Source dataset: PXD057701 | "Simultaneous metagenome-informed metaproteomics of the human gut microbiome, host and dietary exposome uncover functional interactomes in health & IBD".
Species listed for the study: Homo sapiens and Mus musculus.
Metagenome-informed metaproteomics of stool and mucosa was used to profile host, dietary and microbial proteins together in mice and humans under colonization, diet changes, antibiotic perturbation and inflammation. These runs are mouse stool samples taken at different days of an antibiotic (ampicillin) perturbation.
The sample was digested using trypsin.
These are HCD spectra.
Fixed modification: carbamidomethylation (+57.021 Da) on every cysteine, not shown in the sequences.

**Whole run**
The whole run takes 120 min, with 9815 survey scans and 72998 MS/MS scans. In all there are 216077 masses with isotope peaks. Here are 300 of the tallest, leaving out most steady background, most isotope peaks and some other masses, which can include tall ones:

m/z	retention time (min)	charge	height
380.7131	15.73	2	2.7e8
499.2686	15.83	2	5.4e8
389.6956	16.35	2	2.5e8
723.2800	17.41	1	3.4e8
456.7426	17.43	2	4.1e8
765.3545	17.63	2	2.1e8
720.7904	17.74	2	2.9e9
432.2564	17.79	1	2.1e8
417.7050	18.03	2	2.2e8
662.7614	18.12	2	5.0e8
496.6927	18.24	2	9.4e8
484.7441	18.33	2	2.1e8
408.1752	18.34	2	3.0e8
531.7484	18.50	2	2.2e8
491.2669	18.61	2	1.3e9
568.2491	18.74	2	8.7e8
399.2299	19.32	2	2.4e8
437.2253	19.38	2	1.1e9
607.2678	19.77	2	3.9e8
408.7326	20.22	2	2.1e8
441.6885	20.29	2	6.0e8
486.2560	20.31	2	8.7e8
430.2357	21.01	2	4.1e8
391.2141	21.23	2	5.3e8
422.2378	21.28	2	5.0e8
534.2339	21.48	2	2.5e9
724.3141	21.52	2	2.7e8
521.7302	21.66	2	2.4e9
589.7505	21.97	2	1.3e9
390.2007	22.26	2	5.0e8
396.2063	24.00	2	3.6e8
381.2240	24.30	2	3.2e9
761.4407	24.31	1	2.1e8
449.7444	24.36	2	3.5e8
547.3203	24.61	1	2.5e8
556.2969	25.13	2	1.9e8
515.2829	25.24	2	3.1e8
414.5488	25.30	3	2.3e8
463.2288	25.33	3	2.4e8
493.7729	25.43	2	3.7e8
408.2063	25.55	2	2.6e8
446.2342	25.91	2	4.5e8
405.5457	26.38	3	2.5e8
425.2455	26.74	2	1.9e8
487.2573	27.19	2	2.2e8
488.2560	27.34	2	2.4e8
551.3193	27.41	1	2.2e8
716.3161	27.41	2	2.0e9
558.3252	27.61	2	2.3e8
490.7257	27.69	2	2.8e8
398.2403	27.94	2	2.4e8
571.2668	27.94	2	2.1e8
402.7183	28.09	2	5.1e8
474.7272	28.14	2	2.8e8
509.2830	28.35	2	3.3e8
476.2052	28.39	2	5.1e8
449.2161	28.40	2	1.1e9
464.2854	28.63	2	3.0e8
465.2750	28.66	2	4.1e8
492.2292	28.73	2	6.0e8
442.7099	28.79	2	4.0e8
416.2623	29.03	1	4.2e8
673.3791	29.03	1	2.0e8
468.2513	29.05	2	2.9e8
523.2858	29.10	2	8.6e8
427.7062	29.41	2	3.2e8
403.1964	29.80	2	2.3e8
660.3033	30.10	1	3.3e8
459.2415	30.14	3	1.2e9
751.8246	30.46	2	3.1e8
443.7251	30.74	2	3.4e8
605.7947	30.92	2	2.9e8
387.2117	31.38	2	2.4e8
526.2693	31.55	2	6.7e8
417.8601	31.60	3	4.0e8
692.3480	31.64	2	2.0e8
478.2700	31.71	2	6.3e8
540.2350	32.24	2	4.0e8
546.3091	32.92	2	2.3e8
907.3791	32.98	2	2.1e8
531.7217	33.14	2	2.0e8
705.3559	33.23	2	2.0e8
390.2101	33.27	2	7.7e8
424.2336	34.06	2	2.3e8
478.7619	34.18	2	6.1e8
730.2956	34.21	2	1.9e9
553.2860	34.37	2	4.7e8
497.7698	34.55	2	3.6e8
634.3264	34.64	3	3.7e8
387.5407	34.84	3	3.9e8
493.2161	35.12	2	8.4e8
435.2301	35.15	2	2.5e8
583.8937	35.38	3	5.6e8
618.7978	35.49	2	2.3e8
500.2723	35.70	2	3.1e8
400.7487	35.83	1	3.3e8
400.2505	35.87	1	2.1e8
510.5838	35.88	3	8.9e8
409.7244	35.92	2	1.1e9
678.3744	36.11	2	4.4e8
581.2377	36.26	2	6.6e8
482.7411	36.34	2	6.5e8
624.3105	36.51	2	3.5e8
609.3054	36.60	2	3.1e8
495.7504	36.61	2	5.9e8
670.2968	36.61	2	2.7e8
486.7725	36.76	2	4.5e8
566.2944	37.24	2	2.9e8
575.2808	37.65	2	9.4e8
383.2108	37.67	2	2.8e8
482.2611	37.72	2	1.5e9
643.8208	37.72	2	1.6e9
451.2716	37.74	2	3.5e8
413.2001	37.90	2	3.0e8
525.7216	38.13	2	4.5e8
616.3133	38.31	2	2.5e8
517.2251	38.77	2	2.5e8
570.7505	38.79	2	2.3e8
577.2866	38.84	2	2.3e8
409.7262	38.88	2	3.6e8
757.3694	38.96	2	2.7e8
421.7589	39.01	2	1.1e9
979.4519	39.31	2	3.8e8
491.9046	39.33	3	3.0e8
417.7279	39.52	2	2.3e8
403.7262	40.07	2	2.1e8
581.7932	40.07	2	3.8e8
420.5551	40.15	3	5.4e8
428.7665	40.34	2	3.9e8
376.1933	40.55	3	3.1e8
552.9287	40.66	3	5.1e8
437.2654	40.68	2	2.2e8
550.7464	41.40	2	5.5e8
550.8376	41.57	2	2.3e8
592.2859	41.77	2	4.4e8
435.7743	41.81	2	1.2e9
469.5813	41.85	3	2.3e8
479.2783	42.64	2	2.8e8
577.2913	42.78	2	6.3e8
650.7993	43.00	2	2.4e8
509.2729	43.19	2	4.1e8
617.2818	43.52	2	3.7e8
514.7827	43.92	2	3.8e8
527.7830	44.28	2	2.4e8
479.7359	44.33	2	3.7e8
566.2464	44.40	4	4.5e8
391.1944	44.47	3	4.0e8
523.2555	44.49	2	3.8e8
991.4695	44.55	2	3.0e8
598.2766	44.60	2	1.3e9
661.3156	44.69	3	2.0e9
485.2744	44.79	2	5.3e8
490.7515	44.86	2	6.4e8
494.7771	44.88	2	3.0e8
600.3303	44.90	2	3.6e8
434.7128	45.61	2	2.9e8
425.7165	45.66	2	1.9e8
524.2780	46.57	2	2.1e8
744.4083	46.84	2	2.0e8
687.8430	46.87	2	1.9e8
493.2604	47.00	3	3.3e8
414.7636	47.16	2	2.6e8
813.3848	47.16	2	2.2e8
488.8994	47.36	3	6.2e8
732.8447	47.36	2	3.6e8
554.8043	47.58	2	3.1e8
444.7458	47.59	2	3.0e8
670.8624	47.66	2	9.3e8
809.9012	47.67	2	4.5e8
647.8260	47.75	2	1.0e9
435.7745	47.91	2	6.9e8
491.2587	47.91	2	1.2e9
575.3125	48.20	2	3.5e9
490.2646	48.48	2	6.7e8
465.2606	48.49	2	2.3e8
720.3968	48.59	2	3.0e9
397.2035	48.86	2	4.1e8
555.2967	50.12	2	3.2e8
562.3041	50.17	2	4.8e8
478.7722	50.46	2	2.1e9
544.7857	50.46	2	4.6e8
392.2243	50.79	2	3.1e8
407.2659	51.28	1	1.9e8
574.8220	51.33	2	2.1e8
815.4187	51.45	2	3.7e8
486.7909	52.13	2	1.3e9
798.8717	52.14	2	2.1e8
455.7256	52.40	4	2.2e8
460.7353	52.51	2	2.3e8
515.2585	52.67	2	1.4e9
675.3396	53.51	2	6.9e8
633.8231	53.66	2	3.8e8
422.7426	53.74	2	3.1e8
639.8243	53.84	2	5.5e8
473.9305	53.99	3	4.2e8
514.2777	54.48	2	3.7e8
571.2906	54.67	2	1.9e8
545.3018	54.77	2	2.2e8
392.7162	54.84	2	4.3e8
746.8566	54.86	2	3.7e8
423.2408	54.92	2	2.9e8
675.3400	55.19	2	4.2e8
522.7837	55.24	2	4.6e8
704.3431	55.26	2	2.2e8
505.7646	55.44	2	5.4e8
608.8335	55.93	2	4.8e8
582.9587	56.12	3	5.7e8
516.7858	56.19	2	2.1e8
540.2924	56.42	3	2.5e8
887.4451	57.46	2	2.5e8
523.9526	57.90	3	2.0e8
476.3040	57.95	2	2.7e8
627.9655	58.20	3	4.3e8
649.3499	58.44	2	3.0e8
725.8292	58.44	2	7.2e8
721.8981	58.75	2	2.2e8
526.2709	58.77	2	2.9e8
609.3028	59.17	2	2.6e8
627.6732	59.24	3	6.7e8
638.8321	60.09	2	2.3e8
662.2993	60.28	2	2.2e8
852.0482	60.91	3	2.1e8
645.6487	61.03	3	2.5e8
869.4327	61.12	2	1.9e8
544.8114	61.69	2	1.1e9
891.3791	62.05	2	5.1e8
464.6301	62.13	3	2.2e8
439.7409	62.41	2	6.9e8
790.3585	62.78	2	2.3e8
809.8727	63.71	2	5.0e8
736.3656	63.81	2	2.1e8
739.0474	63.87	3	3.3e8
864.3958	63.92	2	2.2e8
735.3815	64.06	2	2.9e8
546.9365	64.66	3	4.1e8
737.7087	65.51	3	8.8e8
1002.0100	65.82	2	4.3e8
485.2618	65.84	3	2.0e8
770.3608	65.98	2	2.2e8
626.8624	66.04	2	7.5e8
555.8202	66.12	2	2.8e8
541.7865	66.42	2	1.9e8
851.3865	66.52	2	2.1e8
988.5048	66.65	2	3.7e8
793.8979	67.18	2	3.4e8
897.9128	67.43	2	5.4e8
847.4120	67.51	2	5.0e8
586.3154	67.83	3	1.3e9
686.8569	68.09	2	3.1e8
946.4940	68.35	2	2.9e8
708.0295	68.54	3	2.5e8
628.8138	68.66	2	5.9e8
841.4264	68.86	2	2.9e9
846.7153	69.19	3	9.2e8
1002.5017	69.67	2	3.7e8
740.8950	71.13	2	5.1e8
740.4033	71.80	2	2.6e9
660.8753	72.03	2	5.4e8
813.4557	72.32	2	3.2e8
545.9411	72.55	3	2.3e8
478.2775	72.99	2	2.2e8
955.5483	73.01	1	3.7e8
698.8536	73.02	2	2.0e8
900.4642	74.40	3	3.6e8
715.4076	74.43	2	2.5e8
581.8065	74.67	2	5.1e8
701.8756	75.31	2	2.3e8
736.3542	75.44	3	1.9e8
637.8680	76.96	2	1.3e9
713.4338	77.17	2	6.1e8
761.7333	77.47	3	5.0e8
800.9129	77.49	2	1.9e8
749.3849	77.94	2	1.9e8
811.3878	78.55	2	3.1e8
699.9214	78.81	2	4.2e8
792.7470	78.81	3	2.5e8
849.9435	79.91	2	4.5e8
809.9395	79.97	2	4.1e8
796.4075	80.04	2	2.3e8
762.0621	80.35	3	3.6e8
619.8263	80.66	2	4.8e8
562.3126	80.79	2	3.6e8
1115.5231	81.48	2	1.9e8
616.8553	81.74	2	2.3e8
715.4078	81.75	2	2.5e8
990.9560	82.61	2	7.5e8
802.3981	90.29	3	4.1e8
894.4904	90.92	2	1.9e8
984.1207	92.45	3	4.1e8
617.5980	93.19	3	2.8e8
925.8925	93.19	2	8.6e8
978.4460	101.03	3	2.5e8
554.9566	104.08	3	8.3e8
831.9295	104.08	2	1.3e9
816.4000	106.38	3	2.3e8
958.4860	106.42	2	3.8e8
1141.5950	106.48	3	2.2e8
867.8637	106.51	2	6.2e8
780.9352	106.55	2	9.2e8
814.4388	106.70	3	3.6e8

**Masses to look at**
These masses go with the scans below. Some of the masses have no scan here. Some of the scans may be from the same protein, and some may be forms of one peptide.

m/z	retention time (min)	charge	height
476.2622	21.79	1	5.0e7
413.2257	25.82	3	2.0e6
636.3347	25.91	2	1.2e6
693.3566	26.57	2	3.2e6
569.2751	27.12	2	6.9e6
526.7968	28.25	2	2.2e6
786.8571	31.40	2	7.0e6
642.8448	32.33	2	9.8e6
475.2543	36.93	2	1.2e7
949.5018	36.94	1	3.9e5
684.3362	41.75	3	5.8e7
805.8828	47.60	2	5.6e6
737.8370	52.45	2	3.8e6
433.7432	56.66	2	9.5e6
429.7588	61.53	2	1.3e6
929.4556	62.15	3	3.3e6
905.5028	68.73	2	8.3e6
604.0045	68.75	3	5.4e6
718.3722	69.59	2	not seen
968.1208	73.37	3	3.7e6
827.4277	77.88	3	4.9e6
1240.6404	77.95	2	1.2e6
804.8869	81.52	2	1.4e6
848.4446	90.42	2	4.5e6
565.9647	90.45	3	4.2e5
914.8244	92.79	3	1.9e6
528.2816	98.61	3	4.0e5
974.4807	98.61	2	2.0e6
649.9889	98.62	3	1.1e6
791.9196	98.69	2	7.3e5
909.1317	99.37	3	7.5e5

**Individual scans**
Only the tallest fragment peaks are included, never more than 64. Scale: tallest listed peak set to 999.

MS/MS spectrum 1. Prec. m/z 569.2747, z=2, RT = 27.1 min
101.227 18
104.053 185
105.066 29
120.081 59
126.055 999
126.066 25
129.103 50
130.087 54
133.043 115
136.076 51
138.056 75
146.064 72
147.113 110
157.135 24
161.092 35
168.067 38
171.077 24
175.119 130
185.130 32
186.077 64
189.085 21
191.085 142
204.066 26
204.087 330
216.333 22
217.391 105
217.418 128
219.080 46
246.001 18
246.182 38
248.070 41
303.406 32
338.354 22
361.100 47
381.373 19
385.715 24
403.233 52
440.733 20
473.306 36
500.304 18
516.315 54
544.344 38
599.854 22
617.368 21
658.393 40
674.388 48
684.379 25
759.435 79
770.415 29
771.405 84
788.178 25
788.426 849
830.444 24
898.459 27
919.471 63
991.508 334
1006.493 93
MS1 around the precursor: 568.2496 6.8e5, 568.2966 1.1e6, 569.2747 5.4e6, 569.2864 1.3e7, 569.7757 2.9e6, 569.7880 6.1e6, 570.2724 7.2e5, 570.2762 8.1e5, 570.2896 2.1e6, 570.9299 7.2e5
Interpretation: MSCTNANLVK
How sure: very high
Identified fragments: 104.053 [immonium M], 191.085 [a2], 133.043 [immonium C(cam)], 147.113 [y1], 1006.493 [y9], 759.435 [y7], 919.471 [y8], 130.087 [y1-NH3], 129.103 [y1-H2O], 361.100 [b3-H2O], 219.080 [b2], 658.393 [y6], 246.182 [y2], 544.344 [y5], 473.306 [y4]

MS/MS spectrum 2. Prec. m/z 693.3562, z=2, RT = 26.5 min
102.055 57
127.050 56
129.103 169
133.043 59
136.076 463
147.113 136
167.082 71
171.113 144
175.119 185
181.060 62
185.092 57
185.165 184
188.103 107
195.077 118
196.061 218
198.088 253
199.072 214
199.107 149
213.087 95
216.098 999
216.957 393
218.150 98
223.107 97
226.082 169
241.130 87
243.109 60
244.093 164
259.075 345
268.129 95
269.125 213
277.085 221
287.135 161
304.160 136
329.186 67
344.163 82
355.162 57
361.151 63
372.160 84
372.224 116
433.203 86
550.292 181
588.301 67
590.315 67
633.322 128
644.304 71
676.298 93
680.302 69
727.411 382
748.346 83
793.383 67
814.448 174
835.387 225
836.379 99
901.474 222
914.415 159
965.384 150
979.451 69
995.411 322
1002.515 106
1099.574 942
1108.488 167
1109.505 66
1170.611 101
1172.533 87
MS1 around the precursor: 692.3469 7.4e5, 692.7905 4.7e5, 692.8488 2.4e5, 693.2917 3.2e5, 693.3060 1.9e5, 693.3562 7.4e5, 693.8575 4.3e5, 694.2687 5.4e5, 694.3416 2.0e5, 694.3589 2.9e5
Interpretation: NTAPTSSPSVTAPR
How sure: very high
Identified fragments: 216.098 [b2], 1099.574 [y11], 727.411 [y7], 198.088 [b2-H2O], 901.474 [y9], 199.072 [b2-NH3], 269.125 [b3-H2O], 175.119 [y1], 550.292 [y11(2+)], 814.448 [y8], 287.135 [b3], 188.103 [a2], 1002.515 [y10], 1170.611 [y12]

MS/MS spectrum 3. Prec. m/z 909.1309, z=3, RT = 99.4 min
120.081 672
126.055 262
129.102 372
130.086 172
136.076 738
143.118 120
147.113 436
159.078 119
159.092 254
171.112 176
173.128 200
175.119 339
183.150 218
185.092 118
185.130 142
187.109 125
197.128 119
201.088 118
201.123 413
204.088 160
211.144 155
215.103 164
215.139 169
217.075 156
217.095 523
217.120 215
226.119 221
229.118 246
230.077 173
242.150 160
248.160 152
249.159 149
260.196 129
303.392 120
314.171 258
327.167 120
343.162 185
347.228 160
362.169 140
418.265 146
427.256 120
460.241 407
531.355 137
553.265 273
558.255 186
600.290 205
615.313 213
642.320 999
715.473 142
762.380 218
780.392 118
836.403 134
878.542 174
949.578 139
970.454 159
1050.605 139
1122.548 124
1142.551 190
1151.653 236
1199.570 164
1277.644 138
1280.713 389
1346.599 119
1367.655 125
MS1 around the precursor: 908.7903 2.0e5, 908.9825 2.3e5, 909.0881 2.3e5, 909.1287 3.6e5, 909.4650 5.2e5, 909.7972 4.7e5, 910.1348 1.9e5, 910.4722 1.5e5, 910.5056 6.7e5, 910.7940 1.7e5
Interpretation: RPDSSVPSSGTAGM[+15.9949]VETTAYALLASLK
How sure: very high
Identified fragments: 642.320 [b6], 136.076 [immonium Y], 147.113 [y1], 201.123 [y4-NH3(2+)], 1280.713 [y12], 129.102 [y1-H2O], 1151.653 [y11], 600.290 [b13(2+)], 1142.551 [b12], 878.542 [y8], 130.086 [y1-NH3], 1199.570 [b13], 347.228 [y3], 970.454 [b10], 418.265 [y4], 715.473 [y7], 949.578 [y9], 1050.605 [y10], 531.355 [y5], 260.196 [y2], 1346.599 [b14]

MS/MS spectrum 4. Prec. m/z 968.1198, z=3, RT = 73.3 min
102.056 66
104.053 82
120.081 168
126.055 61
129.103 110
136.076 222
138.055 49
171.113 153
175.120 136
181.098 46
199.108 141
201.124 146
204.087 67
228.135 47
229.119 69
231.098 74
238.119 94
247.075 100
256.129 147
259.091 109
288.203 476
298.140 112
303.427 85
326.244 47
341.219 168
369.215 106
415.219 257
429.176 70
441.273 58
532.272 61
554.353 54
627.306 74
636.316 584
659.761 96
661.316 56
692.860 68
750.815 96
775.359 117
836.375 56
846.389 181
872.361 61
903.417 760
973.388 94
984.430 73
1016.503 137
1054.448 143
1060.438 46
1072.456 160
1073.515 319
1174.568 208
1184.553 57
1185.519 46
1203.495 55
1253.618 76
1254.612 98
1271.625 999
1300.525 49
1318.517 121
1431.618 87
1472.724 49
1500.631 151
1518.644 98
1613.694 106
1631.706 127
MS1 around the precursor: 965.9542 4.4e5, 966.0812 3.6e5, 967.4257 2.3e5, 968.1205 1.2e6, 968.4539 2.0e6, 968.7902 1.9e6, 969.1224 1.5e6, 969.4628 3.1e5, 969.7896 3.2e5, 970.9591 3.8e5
Interpretation: EESTSGSSHAVMDISLPTGIGANEEDLR
How sure: very high
Identified fragments: 1271.625 [y12], 903.417 [y8], 636.316 [y12(2+)], 288.203 [y2], 1073.515 [y10], 1174.568 [y11], 846.389 [y7], 1072.456 [b11], 171.113 [int AV], 1500.631 [b15-H2O], 256.129 [int PTG], 201.124 [int IS], 1054.448 [b11-H2O], 199.108 [int PT], 1016.503 [y9], 175.120 [y1], 1631.706 [b16], 1318.517 [b13], 775.359 [y6], 259.091 [b2], 369.215 [int LPTG], 1613.694 [b16-H2O], 247.075 [int MD], 1518.644 [b15], 1254.612 [y12-NH3], 659.761 [b13(2+)], 750.815 [b15-H2O(2+)], 973.388 [b10], 238.119 [int PTG-H2O], 1431.618 [b14], 104.053 [immonium M], 1253.618 [y12-H2O], 231.098 [a2], 627.306 [y12-H2O(2+)], 229.119 [int DI], 692.860 [y13(2+)], 102.056 [a1], 532.272 [y4], 661.316 [y5], 1203.495 [b12], 1300.525 [b13-H2O], 228.135 [int GIG], 181.098 [int PT-H2O]

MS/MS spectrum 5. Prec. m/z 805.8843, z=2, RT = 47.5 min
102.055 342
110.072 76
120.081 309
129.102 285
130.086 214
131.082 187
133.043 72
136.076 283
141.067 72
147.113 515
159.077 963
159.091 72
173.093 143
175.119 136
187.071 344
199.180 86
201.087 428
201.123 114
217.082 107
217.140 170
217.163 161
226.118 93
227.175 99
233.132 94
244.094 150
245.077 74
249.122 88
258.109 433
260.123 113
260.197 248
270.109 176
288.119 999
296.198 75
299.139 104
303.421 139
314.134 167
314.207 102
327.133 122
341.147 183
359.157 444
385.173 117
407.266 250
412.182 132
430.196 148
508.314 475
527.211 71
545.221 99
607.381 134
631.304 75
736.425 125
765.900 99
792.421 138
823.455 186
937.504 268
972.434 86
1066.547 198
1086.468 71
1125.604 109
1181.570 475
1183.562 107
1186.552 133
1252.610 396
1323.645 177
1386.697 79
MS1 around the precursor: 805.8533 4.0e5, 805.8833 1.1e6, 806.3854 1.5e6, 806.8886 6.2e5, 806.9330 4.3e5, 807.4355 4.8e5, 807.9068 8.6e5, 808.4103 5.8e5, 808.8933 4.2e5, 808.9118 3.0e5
Interpretation: TGEAADENSEVTFIK
How sure: very high
Identified fragments: 288.119 [b3], 159.077 [b2], 147.113 [y1], 1181.570 [y10], 508.314 [y4], 359.157 [b4], 258.109 [int GEA], 201.087 [int EA], 1252.610 [y11], 187.071 [int GE], 102.055 [immonium E], 120.081 [immonium F], 129.102 [y1-H2O], 937.504 [y8], 407.266 [y3], 260.197 [y2], 130.086 [y1-NH3], 1066.547 [y9], 131.082 [a2], 823.455 [y7], 341.147 [b4-H2O], 1323.645 [y12], 270.109 [b3-H2O], 244.094 [int EN], 430.196 [b5], 173.093 [int EA-CO], 607.381 [y5], 412.182 [b5-H2O], 736.425 [y6], 201.123 [int VT], 260.123 [a3], 217.082 [int SE], 545.221 [b6], 249.122 [int TF], 245.077 [int DE], 141.067 [b2-H2O], 527.211 [b6-H2O]

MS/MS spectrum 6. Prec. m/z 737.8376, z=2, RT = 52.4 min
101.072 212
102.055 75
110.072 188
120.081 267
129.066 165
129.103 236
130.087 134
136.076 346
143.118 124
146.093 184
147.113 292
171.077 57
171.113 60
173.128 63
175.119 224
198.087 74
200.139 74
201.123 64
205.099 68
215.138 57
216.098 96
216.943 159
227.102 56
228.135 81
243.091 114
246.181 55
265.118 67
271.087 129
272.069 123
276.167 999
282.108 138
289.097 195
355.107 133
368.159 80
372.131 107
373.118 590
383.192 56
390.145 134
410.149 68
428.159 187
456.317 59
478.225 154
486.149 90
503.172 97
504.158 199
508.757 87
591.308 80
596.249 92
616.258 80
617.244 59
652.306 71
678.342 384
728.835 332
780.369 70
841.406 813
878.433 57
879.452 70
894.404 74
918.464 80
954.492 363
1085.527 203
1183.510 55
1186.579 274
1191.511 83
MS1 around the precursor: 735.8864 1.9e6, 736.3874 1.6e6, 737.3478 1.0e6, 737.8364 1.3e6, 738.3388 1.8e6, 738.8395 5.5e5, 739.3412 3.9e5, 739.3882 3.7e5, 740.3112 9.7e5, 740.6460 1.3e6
Interpretation: QCTMIYSISDTR
How sure: very high
Identified fragments: 276.167 [y2], 841.406 [y7], 373.118 [b3-NH3], 678.342 [y6], 954.492 [y8], 136.076 [immonium Y], 728.835 [parent-H2O(2+)], 1186.579 [y10], 175.119 [y1], 101.072 [a1], 1085.527 [y9], 504.158 [b4-NH3], 289.097 [b2], 478.225 [y4], 390.145 [b3], 271.087 [b2-H2O], 272.069 [b2-NH3], 372.131 [b3-H2O], 503.172 [b4-H2O], 591.308 [y5], 616.258 [b5-H2O], 201.123 [int SI], 173.128 [int SI-CO], 617.244 [b5-NH3]

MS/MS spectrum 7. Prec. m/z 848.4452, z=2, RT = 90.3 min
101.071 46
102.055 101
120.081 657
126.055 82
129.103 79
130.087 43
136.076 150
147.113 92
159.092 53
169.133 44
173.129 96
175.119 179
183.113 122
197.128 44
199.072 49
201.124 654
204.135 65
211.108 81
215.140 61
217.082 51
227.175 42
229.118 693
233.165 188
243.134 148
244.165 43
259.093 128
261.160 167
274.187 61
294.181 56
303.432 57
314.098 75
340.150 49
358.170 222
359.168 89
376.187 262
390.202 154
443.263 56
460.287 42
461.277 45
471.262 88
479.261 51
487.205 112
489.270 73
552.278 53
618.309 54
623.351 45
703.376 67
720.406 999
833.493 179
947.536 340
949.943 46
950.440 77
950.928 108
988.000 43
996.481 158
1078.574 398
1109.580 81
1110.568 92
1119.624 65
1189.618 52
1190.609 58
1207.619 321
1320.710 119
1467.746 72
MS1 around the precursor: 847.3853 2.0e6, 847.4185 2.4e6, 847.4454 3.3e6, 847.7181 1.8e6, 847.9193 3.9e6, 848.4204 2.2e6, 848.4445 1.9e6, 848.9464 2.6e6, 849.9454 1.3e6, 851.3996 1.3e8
Interpretation: EVFLEMNIPYSVVR
How sure: very high
Identified fragments: 720.406 [y6], 229.118 [b2], 120.081 [immonium F], 201.124 [a2], 1078.574 [y9], 947.536 [y8], 1207.619 [y10], 376.187 [b3], 233.165 [int FL-CO], 833.493 [y7], 175.119 [y1], 261.160 [int FL], 390.202 [int FLE], 136.076 [immonium Y], 243.134 [int LE], 1320.710 [y11], 102.055 [a1], 471.262 [b4-H2O], 211.108 [b2-H2O], 489.270 [b4], 703.376 [y6-NH3], 215.140 [int LE-CO], 274.187 [y2], 443.263 [y4-NH3], 618.309 [b5], 1189.618 [y10-H2O], 623.351 [y5], 461.277 [a4], 460.287 [y4]

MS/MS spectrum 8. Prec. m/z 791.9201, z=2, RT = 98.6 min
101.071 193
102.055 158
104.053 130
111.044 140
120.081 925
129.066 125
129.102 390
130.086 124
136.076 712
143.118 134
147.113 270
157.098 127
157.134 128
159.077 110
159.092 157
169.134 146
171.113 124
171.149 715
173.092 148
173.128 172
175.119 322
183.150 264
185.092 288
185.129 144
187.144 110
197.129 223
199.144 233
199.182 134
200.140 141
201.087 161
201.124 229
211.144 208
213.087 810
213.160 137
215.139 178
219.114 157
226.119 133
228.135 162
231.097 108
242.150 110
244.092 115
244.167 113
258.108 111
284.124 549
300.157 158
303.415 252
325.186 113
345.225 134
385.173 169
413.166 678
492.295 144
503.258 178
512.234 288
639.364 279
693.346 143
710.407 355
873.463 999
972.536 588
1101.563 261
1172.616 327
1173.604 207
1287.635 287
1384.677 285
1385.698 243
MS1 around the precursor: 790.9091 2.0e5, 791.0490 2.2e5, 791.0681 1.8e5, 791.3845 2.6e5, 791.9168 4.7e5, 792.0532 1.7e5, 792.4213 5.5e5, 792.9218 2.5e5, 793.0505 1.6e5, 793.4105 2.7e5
Interpretation: VVPDAEVYAFFGLR
How sure: very high
Identified fragments: 873.463 [y7], 120.081 [immonium F], 213.087 [int PD], 171.149 [a2], 136.076 [immonium Y], 413.166 [int PDAE], 972.536 [y8], 284.124 [int PDA], 710.407 [y6], 1172.616 [y10], 175.119 [y1], 512.234 [int PDAEV], 185.092 [int PD-CO], 1287.635 [y11], 1384.677 [y12], 639.364 [y5], 1101.563 [y9], 199.144 [b2], 197.129 [int VP], 201.087 [int AE], 300.157 [int AEV], 102.055 [immonium E], 219.114 [int AF], 173.092 [int AE-CO], 169.134 [int VP-CO], 492.295 [y4], 143.118 [int GL-CO], 345.225 [y3], 171.113 [int GL]

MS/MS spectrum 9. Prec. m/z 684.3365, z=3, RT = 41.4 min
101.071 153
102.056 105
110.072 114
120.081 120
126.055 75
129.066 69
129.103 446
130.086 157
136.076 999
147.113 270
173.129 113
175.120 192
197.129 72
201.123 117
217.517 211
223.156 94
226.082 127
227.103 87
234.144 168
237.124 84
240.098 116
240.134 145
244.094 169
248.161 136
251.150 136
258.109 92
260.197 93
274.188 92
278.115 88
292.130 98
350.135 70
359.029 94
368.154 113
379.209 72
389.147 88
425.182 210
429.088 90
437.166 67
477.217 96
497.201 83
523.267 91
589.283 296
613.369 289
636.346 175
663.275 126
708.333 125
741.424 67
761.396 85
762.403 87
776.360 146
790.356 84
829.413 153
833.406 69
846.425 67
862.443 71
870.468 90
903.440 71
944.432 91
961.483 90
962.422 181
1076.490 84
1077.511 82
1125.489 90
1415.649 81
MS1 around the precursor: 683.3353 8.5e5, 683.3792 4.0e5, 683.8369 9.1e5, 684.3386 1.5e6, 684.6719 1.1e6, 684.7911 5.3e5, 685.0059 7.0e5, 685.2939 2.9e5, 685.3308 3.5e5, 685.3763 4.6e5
Interpretation: GSIQHLPELDDEKPEESK
How sure: very high
Identified fragments: 129.103 [y1-H2O], 589.283 [y5], 147.113 [y1], 636.346 [b6], 234.144 [y2], 130.086 [y1-NH3], 101.071 [immonium Q], 240.134 [b3-H2O], 708.333 [y12(2+)], 110.072 [immonium H], 102.056 [immonium E], 944.432 [y8-NH3], 523.267 [b5], 1076.490 [y9], 1415.649 [y12], 379.209 [int IQH], 862.443 [b8], 833.406 [y14(2+)], 846.425 [y7]

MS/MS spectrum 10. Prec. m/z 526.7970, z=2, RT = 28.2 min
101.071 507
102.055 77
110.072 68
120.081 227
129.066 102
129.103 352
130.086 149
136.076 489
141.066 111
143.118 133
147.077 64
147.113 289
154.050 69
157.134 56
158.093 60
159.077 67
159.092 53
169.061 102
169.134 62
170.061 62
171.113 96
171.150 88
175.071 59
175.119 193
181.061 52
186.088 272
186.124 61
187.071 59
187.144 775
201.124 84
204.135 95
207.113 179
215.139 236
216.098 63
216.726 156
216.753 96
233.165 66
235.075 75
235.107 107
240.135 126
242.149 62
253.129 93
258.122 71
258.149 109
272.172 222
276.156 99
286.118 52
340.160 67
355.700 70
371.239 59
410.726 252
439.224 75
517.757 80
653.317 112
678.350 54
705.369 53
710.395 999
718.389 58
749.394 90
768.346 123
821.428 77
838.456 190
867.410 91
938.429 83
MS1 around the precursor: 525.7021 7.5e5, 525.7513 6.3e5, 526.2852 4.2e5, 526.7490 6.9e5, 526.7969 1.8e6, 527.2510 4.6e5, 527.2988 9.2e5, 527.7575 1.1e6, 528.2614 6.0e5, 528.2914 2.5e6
Interpretation: TLQPNQVPR
How sure: very high
Identified fragments: 710.395 [y6], 187.144 [a2], 101.071 [immonium Q], 215.139 [b2], 272.172 [y2], 175.119 [y1], 838.456 [y7], 821.428 [y7-NH3], 355.700 [y6(2+)], 340.160 [int QPN], 158.093 [y1-NH3], 371.239 [y3]

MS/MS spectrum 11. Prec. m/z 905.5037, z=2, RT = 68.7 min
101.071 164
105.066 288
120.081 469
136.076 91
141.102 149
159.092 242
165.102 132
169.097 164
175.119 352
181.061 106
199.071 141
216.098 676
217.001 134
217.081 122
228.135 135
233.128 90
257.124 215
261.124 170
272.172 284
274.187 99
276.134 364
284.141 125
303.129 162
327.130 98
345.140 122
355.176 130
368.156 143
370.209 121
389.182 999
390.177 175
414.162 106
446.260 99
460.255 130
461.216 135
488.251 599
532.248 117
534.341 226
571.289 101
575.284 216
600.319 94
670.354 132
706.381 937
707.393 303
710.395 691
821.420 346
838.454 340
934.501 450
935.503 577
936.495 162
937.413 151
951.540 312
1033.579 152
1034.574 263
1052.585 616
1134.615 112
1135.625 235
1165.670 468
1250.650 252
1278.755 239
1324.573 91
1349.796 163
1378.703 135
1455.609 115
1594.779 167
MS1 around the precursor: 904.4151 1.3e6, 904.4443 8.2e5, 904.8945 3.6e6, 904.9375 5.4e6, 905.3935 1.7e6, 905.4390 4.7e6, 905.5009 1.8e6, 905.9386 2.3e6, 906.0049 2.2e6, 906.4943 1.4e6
Compared with scan 10, this peptide measures about 757.41 Da heavier. Recurring here: that scan's y1, y2, y6 and y7.
Interpretation: FQNAALLTLQPNQVPR
How sure: very high
Identified fragments: 710.395 [y6], 1052.585 [y9], 120.081 [immonium F], 1165.670 [y10], 276.134 [b2], 175.119 [y1], 821.420 [y7-NH3], 838.454 [y7], 951.540 [y8], 272.172 [y2], 1034.574 [y9-H2O], 1278.755 [y11], 257.124 [int NAA], 390.177 [b3], 101.071 [immonium Q], 1349.796 [y12], 461.216 [b4], 370.209 [int NAAL], 532.248 [b5]

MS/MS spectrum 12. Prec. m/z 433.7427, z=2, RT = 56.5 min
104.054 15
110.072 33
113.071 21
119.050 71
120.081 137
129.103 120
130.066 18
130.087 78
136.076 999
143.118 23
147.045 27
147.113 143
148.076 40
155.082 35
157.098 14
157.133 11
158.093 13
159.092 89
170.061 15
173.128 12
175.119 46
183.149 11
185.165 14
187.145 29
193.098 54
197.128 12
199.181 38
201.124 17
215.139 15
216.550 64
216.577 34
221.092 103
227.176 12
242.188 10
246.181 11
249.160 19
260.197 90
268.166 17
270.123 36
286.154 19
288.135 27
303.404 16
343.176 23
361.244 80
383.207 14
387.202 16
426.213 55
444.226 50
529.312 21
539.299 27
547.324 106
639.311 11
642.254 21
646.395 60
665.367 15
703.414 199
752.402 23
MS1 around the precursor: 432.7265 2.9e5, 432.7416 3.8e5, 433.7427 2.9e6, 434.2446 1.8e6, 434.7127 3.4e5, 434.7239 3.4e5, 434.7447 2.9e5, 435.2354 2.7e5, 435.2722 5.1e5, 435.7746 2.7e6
Interpretation: YGVWTIK
How sure: very high
Identified fragments: 136.076 [immonium Y], 703.414 [y6], 147.113 [y1], 129.103 [y1-H2O], 547.324 [y4], 221.092 [b2], 260.197 [y2], 159.092 [immonium W], 361.244 [y3], 130.087 [y1-NH3], 646.395 [y5], 193.098 [a2], 444.226 [int GVWT], 270.123 [int WT-H2O], 187.145 [int TI-CO], 288.135 [int WT], 343.176 [int GVW], 529.312 [y4-H2O], 286.154 [int VW], 387.202 [int VWT], 215.139 [int TI], 157.098 [int GV], 197.128 [int TI-H2O], 242.188 [y2-H2O]

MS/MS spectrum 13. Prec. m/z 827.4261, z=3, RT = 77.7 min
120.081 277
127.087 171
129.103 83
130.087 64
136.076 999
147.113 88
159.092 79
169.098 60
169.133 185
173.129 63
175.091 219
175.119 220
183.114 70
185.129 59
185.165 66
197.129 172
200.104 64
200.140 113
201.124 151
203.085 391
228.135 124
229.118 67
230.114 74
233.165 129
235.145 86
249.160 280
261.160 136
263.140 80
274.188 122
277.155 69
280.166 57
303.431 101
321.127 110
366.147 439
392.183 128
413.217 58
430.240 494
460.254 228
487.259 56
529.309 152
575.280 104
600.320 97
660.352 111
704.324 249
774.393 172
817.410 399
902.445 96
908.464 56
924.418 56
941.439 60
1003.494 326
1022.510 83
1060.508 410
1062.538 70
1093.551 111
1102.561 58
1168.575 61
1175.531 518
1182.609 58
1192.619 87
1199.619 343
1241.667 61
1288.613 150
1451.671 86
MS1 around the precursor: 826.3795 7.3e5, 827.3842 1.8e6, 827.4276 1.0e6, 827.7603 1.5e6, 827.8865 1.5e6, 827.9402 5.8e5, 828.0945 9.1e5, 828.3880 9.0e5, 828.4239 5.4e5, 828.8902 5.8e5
Interpretation: LFSSTYQNINIPVTQNMVPSAR
How sure: very high
Identified fragments: 136.076 [immonium Y], 430.240 [y4], 1199.619 [y11], 1003.494 [y9], 120.081 [immonium F], 175.119 [y1], 774.393 [y7], 529.309 [y5], 261.160 [b2], 233.165 [a2], 660.352 [y6], 600.320 [y11(2+)], 902.445 [y8], 1168.575 [b10], 941.439 [b8], 1182.609 [y11-NH3], 413.217 [y4-NH3], 1102.561 [y10], 924.418 [b8-NH3]
Likely also present: AMYIDGWIEDGEVR, charge 2, m/z 827.39; its peaks: 203.085 [b2], 274.188 [y2], 366.147 [b3], 460.254 [y4], 575.280 [y5], 704.324 [y6], 817.410 [y7], 1060.508 [y9], 1175.531 [y10], 1288.613 [y11], 1451.671 [y12]

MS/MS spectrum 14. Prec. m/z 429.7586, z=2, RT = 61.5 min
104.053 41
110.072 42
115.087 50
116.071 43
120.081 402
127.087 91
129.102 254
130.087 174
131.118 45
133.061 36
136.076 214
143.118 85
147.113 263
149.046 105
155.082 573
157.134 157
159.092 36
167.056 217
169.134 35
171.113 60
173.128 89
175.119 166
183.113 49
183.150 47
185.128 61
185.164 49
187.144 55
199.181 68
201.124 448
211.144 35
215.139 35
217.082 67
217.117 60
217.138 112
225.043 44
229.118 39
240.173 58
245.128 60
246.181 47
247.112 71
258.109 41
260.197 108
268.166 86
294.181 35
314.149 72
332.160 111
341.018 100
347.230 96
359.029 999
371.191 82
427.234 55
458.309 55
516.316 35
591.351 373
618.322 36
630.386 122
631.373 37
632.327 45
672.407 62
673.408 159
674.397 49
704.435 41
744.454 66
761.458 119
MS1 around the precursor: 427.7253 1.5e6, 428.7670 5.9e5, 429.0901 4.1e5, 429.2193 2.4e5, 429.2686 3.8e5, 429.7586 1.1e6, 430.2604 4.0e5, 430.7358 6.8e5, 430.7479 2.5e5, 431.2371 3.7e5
Interpretation: PGIPFSIK
How sure: very high
Identified fragments: 155.082 [b2], 120.081 [immonium F], 591.351 [y5], 147.113 [y1], 129.102 [y1-H2O], 130.087 [y1-NH3], 761.458 [y7], 332.160 [int PFS], 260.197 [y2], 347.230 [y3], 127.087 [a2], 268.166 [b3], 314.149 [int PFS-H2O], 240.173 [a3], 704.435 [y6]

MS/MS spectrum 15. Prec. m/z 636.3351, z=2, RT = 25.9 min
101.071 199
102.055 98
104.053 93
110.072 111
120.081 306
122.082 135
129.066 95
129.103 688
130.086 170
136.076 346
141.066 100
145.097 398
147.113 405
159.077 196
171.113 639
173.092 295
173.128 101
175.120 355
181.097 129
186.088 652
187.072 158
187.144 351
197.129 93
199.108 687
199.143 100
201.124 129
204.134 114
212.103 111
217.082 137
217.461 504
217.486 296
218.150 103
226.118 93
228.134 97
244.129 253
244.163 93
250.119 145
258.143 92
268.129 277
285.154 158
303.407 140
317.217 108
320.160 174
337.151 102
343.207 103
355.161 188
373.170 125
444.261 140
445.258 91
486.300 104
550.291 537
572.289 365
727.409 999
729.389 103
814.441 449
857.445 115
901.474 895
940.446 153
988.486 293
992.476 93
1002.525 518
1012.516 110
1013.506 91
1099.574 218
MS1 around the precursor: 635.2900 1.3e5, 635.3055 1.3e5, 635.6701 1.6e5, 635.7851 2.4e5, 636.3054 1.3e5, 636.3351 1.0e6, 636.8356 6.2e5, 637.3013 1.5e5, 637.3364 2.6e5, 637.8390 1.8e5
Against scan 2, this peptide measures about 114.04 Da lighter. Shared peaks include scan 2's y1, y7, y8, y9, y10, y11 and y11(2+). Moved by the same mass: that scan's b3 to 173.092 (b2 here).
Interpretation: TAPTSSPSVTAPR
How sure: very high
Identified fragments: 727.409 [y7], 901.474 [y9], 550.291 [y11(2+)], 1002.525 [y10], 814.441 [y8], 145.097 [a2], 175.120 [y1], 173.092 [b2], 1099.574 [y11], 444.261 [y4], 373.170 [int PTSS], 343.207 [y3]

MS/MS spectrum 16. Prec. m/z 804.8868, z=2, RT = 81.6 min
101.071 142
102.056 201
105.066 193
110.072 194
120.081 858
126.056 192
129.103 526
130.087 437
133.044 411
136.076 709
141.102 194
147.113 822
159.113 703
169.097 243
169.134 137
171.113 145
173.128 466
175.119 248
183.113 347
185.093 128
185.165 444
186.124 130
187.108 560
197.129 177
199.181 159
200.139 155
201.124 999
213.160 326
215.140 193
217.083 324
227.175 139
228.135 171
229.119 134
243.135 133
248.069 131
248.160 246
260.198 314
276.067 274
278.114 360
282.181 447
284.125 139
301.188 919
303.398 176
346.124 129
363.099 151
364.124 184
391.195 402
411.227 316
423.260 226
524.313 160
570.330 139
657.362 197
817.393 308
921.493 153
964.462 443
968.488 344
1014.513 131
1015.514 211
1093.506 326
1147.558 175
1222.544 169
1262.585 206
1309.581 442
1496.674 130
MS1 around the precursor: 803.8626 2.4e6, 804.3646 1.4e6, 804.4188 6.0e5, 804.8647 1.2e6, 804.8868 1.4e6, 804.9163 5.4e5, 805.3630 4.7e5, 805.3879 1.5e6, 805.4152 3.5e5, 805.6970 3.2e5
Interpretation: ISVSEEFCSFYLK
How sure: very high
Identified fragments: 201.124 [b2], 120.081 [immonium F], 147.113 [y1], 136.076 [immonium Y], 129.103 [y1-H2O], 173.128 [a2], 282.181 [b3-H2O], 964.462 [y7], 1309.581 [y10], 130.087 [y1-NH3], 133.044 [immonium C(cam)], 183.113 [b2-H2O], 1093.506 [y8], 260.198 [y2], 817.393 [y6], 423.260 [y3], 102.056 [immonium E], 657.362 [y5], 1222.544 [y9], 570.330 [y4], 346.124 [int SEE]

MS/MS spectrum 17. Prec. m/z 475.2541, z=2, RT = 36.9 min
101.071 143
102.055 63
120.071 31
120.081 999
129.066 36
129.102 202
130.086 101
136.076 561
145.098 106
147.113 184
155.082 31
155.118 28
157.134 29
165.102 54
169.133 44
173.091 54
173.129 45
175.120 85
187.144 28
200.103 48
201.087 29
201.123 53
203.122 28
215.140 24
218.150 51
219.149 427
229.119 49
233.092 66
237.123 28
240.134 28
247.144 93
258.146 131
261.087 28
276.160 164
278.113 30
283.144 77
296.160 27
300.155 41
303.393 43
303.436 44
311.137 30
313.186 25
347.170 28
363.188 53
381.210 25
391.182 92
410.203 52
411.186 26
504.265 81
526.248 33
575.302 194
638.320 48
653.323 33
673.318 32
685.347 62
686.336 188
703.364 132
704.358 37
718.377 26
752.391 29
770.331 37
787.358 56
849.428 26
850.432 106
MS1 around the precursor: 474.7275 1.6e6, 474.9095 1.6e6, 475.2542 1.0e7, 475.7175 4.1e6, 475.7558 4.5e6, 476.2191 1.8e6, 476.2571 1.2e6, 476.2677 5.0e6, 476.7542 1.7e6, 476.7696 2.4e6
Interpretation: VFQALDEK
How sure: very high
Identified fragments: 120.081 [immonium F], 219.149 [a2], 129.102 [y1-H2O], 575.302 [y5], 686.336 [y6-NH3], 147.113 [y1], 101.071 [immonium Q], 703.364 [y6], 258.146 [y2-H2O], 850.432 [y7], 130.086 [y1-NH3], 247.144 [b2], 391.182 [y3], 504.265 [y4], 102.055 [immonium E], 685.347 [y6-H2O], 201.123 [int LD-CO], 229.119 [int LD], 200.103 [int QA], 300.155 [int ALD], 347.170 [int FQA], 313.186 [int QAL]
Likely also present: YNFYSEK, charge 2, m/z 475.72; its peaks: 278.113 [b2], 363.188 [y3], 526.248 [y4], 673.318 [y5], 787.358 [y6]

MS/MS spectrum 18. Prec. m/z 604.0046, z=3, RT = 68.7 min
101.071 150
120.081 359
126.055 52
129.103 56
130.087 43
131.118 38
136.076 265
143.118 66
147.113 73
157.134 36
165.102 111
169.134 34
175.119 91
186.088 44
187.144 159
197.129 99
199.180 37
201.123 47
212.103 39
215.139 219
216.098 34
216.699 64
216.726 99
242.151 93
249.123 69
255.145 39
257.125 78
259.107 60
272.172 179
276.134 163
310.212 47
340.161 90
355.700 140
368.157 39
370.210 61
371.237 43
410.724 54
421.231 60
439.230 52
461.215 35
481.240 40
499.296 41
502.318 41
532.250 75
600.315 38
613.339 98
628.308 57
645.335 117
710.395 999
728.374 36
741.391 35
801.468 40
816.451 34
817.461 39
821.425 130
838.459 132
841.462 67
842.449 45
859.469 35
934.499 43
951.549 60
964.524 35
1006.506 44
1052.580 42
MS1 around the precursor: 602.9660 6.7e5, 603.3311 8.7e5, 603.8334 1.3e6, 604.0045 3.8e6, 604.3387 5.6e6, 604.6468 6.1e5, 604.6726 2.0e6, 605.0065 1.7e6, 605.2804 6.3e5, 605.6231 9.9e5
The same neutral mass as scan 11, at another charge and at about the same time. Recurring here: scan 11's b4, b5, y1, y2, y6, y7, y8 and y9.
Interpretation: FQNAALLTLQPNQVPR
How sure: very high
Identified fragments: 710.395 [y6], 120.081 [immonium F], 215.139 [int LT], 272.172 [y2], 276.134 [b2], 187.144 [int LT-CO], 101.071 [immonium Q], 355.700 [y6(2+)], 838.459 [y7], 821.425 [y7-NH3], 645.335 [b6], 197.129 [int VP], 613.339 [y5], 242.151 [int LQ], 175.119 [y1], 340.161 [int QPN], 257.125 [int NAA], 532.250 [b5], 841.462 [b8-H2O], 370.210 [int NAAL], 951.549 [y8], 259.107 [b2-NH3], 628.308 [b6-NH3], 439.230 [int PNQV], 842.449 [b8-NH3], 186.088 [int NA], 371.237 [y3], 934.499 [y8-NH3], 1052.580 [y9], 499.296 [y4], 212.103 [int PN], 255.145 [y2-NH3], 461.215 [b4], 741.391 [b7-NH3], 859.469 [b8], 169.134 [int VP-CO]

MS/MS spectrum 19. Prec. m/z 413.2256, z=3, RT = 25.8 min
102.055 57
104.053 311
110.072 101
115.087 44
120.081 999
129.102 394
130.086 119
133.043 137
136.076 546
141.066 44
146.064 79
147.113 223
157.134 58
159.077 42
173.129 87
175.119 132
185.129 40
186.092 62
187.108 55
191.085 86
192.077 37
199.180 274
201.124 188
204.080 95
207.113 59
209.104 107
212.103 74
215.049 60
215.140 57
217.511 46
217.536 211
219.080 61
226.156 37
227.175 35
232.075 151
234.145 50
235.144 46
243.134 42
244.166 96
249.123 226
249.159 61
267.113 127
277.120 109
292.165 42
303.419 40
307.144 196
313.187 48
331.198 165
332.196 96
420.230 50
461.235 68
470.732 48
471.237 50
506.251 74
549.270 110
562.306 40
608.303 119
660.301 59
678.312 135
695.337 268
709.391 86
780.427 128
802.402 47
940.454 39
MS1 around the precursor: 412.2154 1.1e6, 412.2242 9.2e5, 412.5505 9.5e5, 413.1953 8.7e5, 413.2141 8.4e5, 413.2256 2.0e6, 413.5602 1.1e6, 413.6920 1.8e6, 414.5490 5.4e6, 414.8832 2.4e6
Interpretation: IIACASYKPSK
How sure: very high
Identified fragments: 136.076 [immonium Y], 129.102 [y1-H2O], 199.180 [a2], 147.113 [y1], 331.198 [y3], 133.043 [immonium C(cam)], 780.427 [y7], 130.086 [y1-NH3], 709.391 [y6], 506.251 [y9(2+)], 234.145 [y2], 471.237 [y8(2+) M+1], 470.732 [y8(2+)], 313.187 [y3-H2O], 940.454 [y8], 227.175 [b2]

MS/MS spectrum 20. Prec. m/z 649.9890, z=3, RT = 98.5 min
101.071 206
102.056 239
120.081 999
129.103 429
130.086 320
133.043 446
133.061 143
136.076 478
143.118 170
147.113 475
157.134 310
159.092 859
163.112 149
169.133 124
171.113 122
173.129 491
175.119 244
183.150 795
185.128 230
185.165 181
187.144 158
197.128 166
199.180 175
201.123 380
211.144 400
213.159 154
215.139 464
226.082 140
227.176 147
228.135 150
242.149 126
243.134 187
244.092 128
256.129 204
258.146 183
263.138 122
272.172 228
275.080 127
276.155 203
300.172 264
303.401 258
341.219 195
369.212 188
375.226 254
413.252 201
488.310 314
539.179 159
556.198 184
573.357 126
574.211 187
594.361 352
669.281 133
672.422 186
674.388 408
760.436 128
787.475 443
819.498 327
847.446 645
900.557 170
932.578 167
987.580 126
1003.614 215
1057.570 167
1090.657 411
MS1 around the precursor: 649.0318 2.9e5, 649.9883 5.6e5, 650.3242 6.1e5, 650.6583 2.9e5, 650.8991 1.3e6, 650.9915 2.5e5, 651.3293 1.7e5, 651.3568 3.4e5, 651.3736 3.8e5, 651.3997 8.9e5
Interpretation: QDENSICNSLLWLVEK
How sure: very high
Identified fragments: 159.092 [immonium W], 147.113 [y1], 133.043 [immonium C(cam)], 787.475 [y6], 129.103 [y1-H2O], 674.388 [y5], 130.086 [y1-NH3], 488.310 [y4], 375.226 [y3], 102.056 [immonium E], 101.071 [a1], 276.155 [y2], 413.252 [int LLW], 574.211 [b5], 556.198 [b5-H2O], 258.146 [y2-H2O], 900.557 [y7], 226.082 [b2-H2O], 669.281 [b6-H2O], 244.092 [b2], 987.580 [y8]

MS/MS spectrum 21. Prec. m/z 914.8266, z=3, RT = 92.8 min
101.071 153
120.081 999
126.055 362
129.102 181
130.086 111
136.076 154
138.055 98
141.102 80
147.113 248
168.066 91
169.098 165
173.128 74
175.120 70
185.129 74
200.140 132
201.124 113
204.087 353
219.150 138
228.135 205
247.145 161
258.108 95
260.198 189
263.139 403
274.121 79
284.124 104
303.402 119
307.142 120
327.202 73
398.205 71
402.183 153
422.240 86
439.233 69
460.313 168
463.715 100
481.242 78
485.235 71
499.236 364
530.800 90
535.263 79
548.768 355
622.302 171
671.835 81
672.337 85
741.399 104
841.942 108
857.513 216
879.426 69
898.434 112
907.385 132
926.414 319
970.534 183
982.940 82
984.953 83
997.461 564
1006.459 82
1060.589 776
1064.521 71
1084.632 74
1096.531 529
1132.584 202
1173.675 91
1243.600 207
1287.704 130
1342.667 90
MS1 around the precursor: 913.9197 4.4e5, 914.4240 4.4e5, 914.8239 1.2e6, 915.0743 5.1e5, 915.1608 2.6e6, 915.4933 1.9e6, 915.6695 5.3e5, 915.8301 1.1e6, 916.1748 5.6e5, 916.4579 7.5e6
Interpretation: SITHDTDGVAVFVLNLPSN[+203.0794]VTVLK
How sure: moderate
Competing matches: SITHDTDGVAVFVLNLPS[+203.0794]NVTVLK - very low
Identified fragments (best match): 120.081 [immonium F], 1060.589 [y8], 997.461 [b10], 1096.531 [b11], 499.236 [b10(2+)], 548.768 [b11(2+)], 147.113 [y1], 1243.600 [b12], 228.135 [int LN], 260.198 [y2], 129.102 [y1-H2O], 622.302 [b12(2+)], 460.313 [y4], 247.145 [int VF], 219.150 [int VF-CO], 200.140 [int LN-CO], 201.124 [b2], 130.086 [y1-NH3], 841.942 [b16(2+)], 463.715 [b9(2+)], 1173.675 [y9], 1342.667 [b13], 530.800 [y8(2+)], 672.337 [b13(2+) M+1], 671.835 [b13(2+)], 173.128 [a2], 327.202 [int VLN], 439.233 [b4]

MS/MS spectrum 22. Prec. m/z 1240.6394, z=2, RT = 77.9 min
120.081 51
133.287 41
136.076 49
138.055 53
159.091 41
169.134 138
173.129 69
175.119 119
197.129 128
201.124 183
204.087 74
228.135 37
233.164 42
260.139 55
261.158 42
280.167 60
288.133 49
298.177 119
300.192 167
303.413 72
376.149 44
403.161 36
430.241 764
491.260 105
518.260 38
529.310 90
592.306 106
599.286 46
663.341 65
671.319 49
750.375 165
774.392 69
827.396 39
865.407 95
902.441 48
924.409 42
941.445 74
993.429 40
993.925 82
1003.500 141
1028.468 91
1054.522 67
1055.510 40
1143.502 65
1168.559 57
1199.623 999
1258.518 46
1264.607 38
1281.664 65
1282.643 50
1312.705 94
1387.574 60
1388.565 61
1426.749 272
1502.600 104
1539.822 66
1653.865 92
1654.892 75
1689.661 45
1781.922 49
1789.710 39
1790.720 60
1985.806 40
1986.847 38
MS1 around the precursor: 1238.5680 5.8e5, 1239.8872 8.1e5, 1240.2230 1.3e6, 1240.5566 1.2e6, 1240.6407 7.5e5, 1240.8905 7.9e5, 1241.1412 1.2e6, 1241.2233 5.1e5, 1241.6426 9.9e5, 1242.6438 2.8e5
Same neutral mass as scan 13, at another charge and at about the same time. The peaks in common include that scan's b10, y1, y4, y5, y7, y8, y9 and y11.
Interpretation: LFSSTYQNINIPVTQNMVPSAR
How sure: very high
Identified fragments: 1199.623 [y11], 430.241 [y4], 1426.749 [y13], 201.124 [int VT], 1003.500 [y9], 169.134 [int PV-CO], 197.129 [int PV], 298.177 [int PVT], 175.119 [y1], 1312.705 [y12], 1653.865 [y15], 529.310 [y5], 941.445 [b8], 774.392 [y7], 173.129 [int VT-CO], 1054.522 [b9], 1539.822 [y14], 1281.664 [b11], 280.167 [int PVT-H2O], 1168.559 [b10], 120.081 [immonium F], 671.319 [int PVTQNM], 1781.922 [y16], 136.076 [immonium Y], 902.441 [y8], 233.164 [a2], 924.409 [b8-NH3], 261.158 [b2], 827.396 [b7], 1264.607 [b11-NH3], 518.260 [b5-H2O], 228.135 [int NI]

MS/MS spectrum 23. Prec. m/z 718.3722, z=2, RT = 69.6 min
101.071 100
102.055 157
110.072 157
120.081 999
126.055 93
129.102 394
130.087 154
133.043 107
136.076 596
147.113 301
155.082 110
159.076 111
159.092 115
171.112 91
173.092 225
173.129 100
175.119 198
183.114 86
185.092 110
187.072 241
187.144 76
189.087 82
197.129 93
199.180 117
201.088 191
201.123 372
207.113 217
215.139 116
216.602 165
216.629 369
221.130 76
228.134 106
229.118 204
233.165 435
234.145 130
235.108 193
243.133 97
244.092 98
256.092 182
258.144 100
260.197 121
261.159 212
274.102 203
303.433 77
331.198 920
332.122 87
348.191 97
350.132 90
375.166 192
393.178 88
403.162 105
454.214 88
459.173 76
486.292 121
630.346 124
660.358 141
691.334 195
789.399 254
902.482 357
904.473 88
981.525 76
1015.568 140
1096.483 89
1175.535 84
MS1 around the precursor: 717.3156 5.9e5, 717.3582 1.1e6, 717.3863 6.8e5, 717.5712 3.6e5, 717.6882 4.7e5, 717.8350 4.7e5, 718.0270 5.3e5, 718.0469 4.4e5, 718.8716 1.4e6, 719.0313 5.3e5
Interpretation: ADSFLLEN[+0.9840]TLPSK
How sure: high
Identified fragments: 120.081 [immonium F], 331.198 [y3], 129.102 [y1-H2O], 902.482 [y8], 147.113 [y1], 789.399 [y7], 187.072 [b2], 274.102 [b3], 256.092 [b3-H2O], 102.055 [immonium E], 130.087 [y1-NH3], 660.358 [y6], 1015.568 [y9], 234.145 [y2], 159.076 [a2], 403.162 [b4-H2O], 348.191 [int SFL]

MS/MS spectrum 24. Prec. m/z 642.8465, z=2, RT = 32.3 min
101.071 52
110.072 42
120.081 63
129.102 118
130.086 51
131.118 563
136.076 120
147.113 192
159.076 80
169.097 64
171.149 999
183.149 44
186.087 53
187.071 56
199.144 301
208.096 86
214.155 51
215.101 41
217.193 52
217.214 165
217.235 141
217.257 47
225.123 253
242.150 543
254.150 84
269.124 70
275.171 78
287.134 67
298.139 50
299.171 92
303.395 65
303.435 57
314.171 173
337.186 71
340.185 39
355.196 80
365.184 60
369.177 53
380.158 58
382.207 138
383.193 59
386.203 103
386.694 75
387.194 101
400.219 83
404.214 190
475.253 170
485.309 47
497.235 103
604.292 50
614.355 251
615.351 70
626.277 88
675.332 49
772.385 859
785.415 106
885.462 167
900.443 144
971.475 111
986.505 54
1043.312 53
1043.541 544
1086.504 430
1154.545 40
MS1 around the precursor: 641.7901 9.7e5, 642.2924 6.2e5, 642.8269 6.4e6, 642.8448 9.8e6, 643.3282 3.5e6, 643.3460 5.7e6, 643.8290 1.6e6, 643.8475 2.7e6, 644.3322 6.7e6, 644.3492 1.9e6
Interpretation: LQGTLPAEAQEK
How sure: very high
Identified fragments: 772.385 [y7], 1043.541 [y10], 242.150 [b2], 225.123 [b2-NH3], 147.113 [y1], 404.214 [y3], 475.253 [y4], 885.462 [y8], 382.207 [b4-H2O], 129.102 [y1-H2O], 386.203 [y3-H2O], 497.235 [int PAEAQ], 299.171 [b3], 626.277 [int PAEAQE], 400.219 [b4], 159.076 [int GT], 386.694 [y7(2+)], 269.124 [int QGT-H2O], 287.134 [int QGT], 169.097 [int PA], 383.193 [b4-NH3], 986.505 [y9], 186.087 [int QG], 369.177 [int PAEA], 101.071 [immonium Q], 214.155 [a2], 130.086 [y1-NH3], 604.292 [y5], 298.139 [int PAE], 675.332 [y6]

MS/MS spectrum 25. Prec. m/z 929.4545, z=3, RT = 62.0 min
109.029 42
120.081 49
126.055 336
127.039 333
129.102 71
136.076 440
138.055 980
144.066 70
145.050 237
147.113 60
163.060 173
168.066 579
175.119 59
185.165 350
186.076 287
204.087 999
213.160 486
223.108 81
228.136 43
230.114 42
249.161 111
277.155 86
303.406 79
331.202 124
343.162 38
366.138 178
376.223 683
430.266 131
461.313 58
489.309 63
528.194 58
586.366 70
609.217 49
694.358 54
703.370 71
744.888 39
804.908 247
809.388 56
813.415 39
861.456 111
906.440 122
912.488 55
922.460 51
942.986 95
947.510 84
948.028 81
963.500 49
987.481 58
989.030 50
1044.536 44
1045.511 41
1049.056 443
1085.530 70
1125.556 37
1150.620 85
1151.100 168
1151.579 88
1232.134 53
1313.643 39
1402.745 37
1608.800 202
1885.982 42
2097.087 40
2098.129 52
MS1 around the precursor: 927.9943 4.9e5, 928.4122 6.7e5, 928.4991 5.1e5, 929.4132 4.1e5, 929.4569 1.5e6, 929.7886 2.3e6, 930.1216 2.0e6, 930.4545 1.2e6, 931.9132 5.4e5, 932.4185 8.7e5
Interpretation: VLYLPAYN[+892.3172]CTLRPVSK
How sure: high
Identified fragments: 204.087 [oxonium HexNAc], 138.055 [oxonium HexNAc fragment], 376.223 [b3], 168.066 [oxonium HexNAc-2H2O], 213.160 [b2], 1049.056 [Y1(2+)], 136.076 [immonium Y], 185.165 [a2], 186.076 [oxonium HexNAc-H2O], 366.138 [oxonium HexHexNAc], 430.266 [y4], 249.161 [int LY-CO], 277.155 [int LY], 947.510 [Y0(2+)], 703.370 [y12(2+)], 129.102 [y1-H2O], 144.066 [oxonium HexNAc fragment], 586.366 [b5], 489.309 [b4], 147.113 [y1], 461.313 [a4], 528.194 [oxonium Hex2HexNAc], 694.358 [y12-H2O(2+)]

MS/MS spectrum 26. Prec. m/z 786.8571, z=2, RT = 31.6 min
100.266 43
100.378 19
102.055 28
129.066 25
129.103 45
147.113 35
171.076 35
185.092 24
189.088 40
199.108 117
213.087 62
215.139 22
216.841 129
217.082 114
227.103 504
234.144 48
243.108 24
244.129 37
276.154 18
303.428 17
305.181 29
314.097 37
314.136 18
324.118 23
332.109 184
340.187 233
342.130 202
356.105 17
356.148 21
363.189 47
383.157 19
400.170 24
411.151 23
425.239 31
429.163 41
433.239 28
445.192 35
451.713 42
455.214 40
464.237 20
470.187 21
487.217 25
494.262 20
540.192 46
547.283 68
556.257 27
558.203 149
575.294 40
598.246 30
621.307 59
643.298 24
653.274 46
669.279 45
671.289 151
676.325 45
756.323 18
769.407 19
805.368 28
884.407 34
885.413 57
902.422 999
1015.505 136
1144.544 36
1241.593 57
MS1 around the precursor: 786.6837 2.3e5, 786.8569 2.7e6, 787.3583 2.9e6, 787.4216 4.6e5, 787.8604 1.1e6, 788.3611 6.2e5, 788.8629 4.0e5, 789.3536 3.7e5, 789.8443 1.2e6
Interpretation: TDDPELPEENQASK
How sure: very high
Identified fragments: 902.422 [y8], 227.103 [int PE], 340.187 [int PEL], 342.130 [int DPE], 332.109 [b3], 671.289 [b6], 558.203 [b5], 1015.505 [y9], 199.108 [int PE-CO], 217.082 [b2], 547.283 [y5], 213.087 [int DP], 621.307 [y11(2+)], 1241.593 [y11], 234.144 [y2], 540.192 [b5-H2O], 653.274 [b6-H2O], 669.279 [int PEENQA], 129.103 [y1-H2O], 676.325 [y6], 451.713 [y8(2+)], 429.163 [b4], 455.214 [int DPEL], 189.088 [a2], 314.097 [b3-H2O], 1144.544 [y10], 147.113 [y1], 884.407 [y8-H2O], 598.246 [int PEENQ], 305.181 [y3], 433.239 [y4], 805.368 [y7], 102.055 [immonium E], 185.092 [int DP-CO], 243.108 [int NQ], 324.118 [int DPE-H2O], 411.151 [b4-H2O], 470.187 [int PEEN], 356.148 [int PEE]

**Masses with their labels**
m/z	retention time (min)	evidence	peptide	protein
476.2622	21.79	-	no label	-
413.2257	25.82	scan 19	IIACASYKPSK	C5
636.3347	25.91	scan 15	TAPTSSPSVTAPR	Fetub
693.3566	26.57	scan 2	NTAPTSSPSVTAPR	Fetub
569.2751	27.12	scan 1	MSCTNANLVK	C5
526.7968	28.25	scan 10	TLQPNQVPR	C5
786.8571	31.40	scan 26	TDDPELPEENQASK	C5
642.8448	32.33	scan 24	LQGTLPAEAQEK	C5
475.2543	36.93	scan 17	VFQALDEK	C5
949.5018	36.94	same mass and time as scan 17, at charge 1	VFQALDEK	C5
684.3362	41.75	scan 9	GSIQHLPELDDEKPEESK	Fetub
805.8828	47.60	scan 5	TGEAADENSEVTFIK	C5
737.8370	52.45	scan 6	QCTMIYSISDTR	C5
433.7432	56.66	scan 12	YGVWTIK	C5
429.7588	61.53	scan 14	PGIPFSIK	C5
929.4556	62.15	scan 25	VLYLPAYN[+892.3172]CTLRPVSK	Fetub
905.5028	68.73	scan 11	FQNAALLTLQPNQVPR	C5
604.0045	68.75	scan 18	FQNAALLTLQPNQVPR	C5
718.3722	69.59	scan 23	ADSFLLEN[+0.9840]TLPSK	C5
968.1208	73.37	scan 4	EESTSGSSHAVMDISLPTGIGANEEDLR	C5
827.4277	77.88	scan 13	LFSSTYQNINIPVTQNMVPSAR	C5
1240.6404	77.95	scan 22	LFSSTYQNINIPVTQNMVPSAR	C5
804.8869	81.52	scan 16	ISVSEEFCSFYLK	C5
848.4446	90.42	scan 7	EVFLEMNIPYSVVR	C5
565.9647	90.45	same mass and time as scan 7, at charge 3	EVFLEMNIPYSVVR	C5
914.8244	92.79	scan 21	SITHDTDGVAVFVLNLPSN[+203.0794]VTVLK (site uncertain)	C5
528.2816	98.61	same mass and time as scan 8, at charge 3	VVPDAEVYAFFGLR	C5
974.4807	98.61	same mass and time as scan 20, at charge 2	QDENSICNSLLWLVEK	C5
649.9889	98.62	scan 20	QDENSICNSLLWLVEK	C5
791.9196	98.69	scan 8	VVPDAEVYAFFGLR	C5
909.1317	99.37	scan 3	RPDSSVPSSGTAGM[+15.9949]VETTAYALLASLK	C5

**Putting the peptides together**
- Scans 1, 3, 4, 5, 6, 7, 8, 10, 11, 12, 13, 14, 16, 17, 18, 19, 20, 21, 22, 23, 24 and 26: 20 peptides of Complement C5 (C5, P06684, Mus musculus). These scans cover residues 79-94, 196-202, 259-272, 365-372, 409-432, 437-450, 518-539, 623-630, 826-839, 1099-1114, 1133-1144, 1175-1187, 1238-1264, 1372-1384, 1406-1444, 1508-1519, 1591-1605 and 1607-1616 of its 1680 residues.
- Scans 2, 9, 15 and 25: 4 peptides of Fetuin-B (Fetub, Q9QXC1, Mus musculus). These scans cover residues 132-147 and 291-322 of its 388 residues.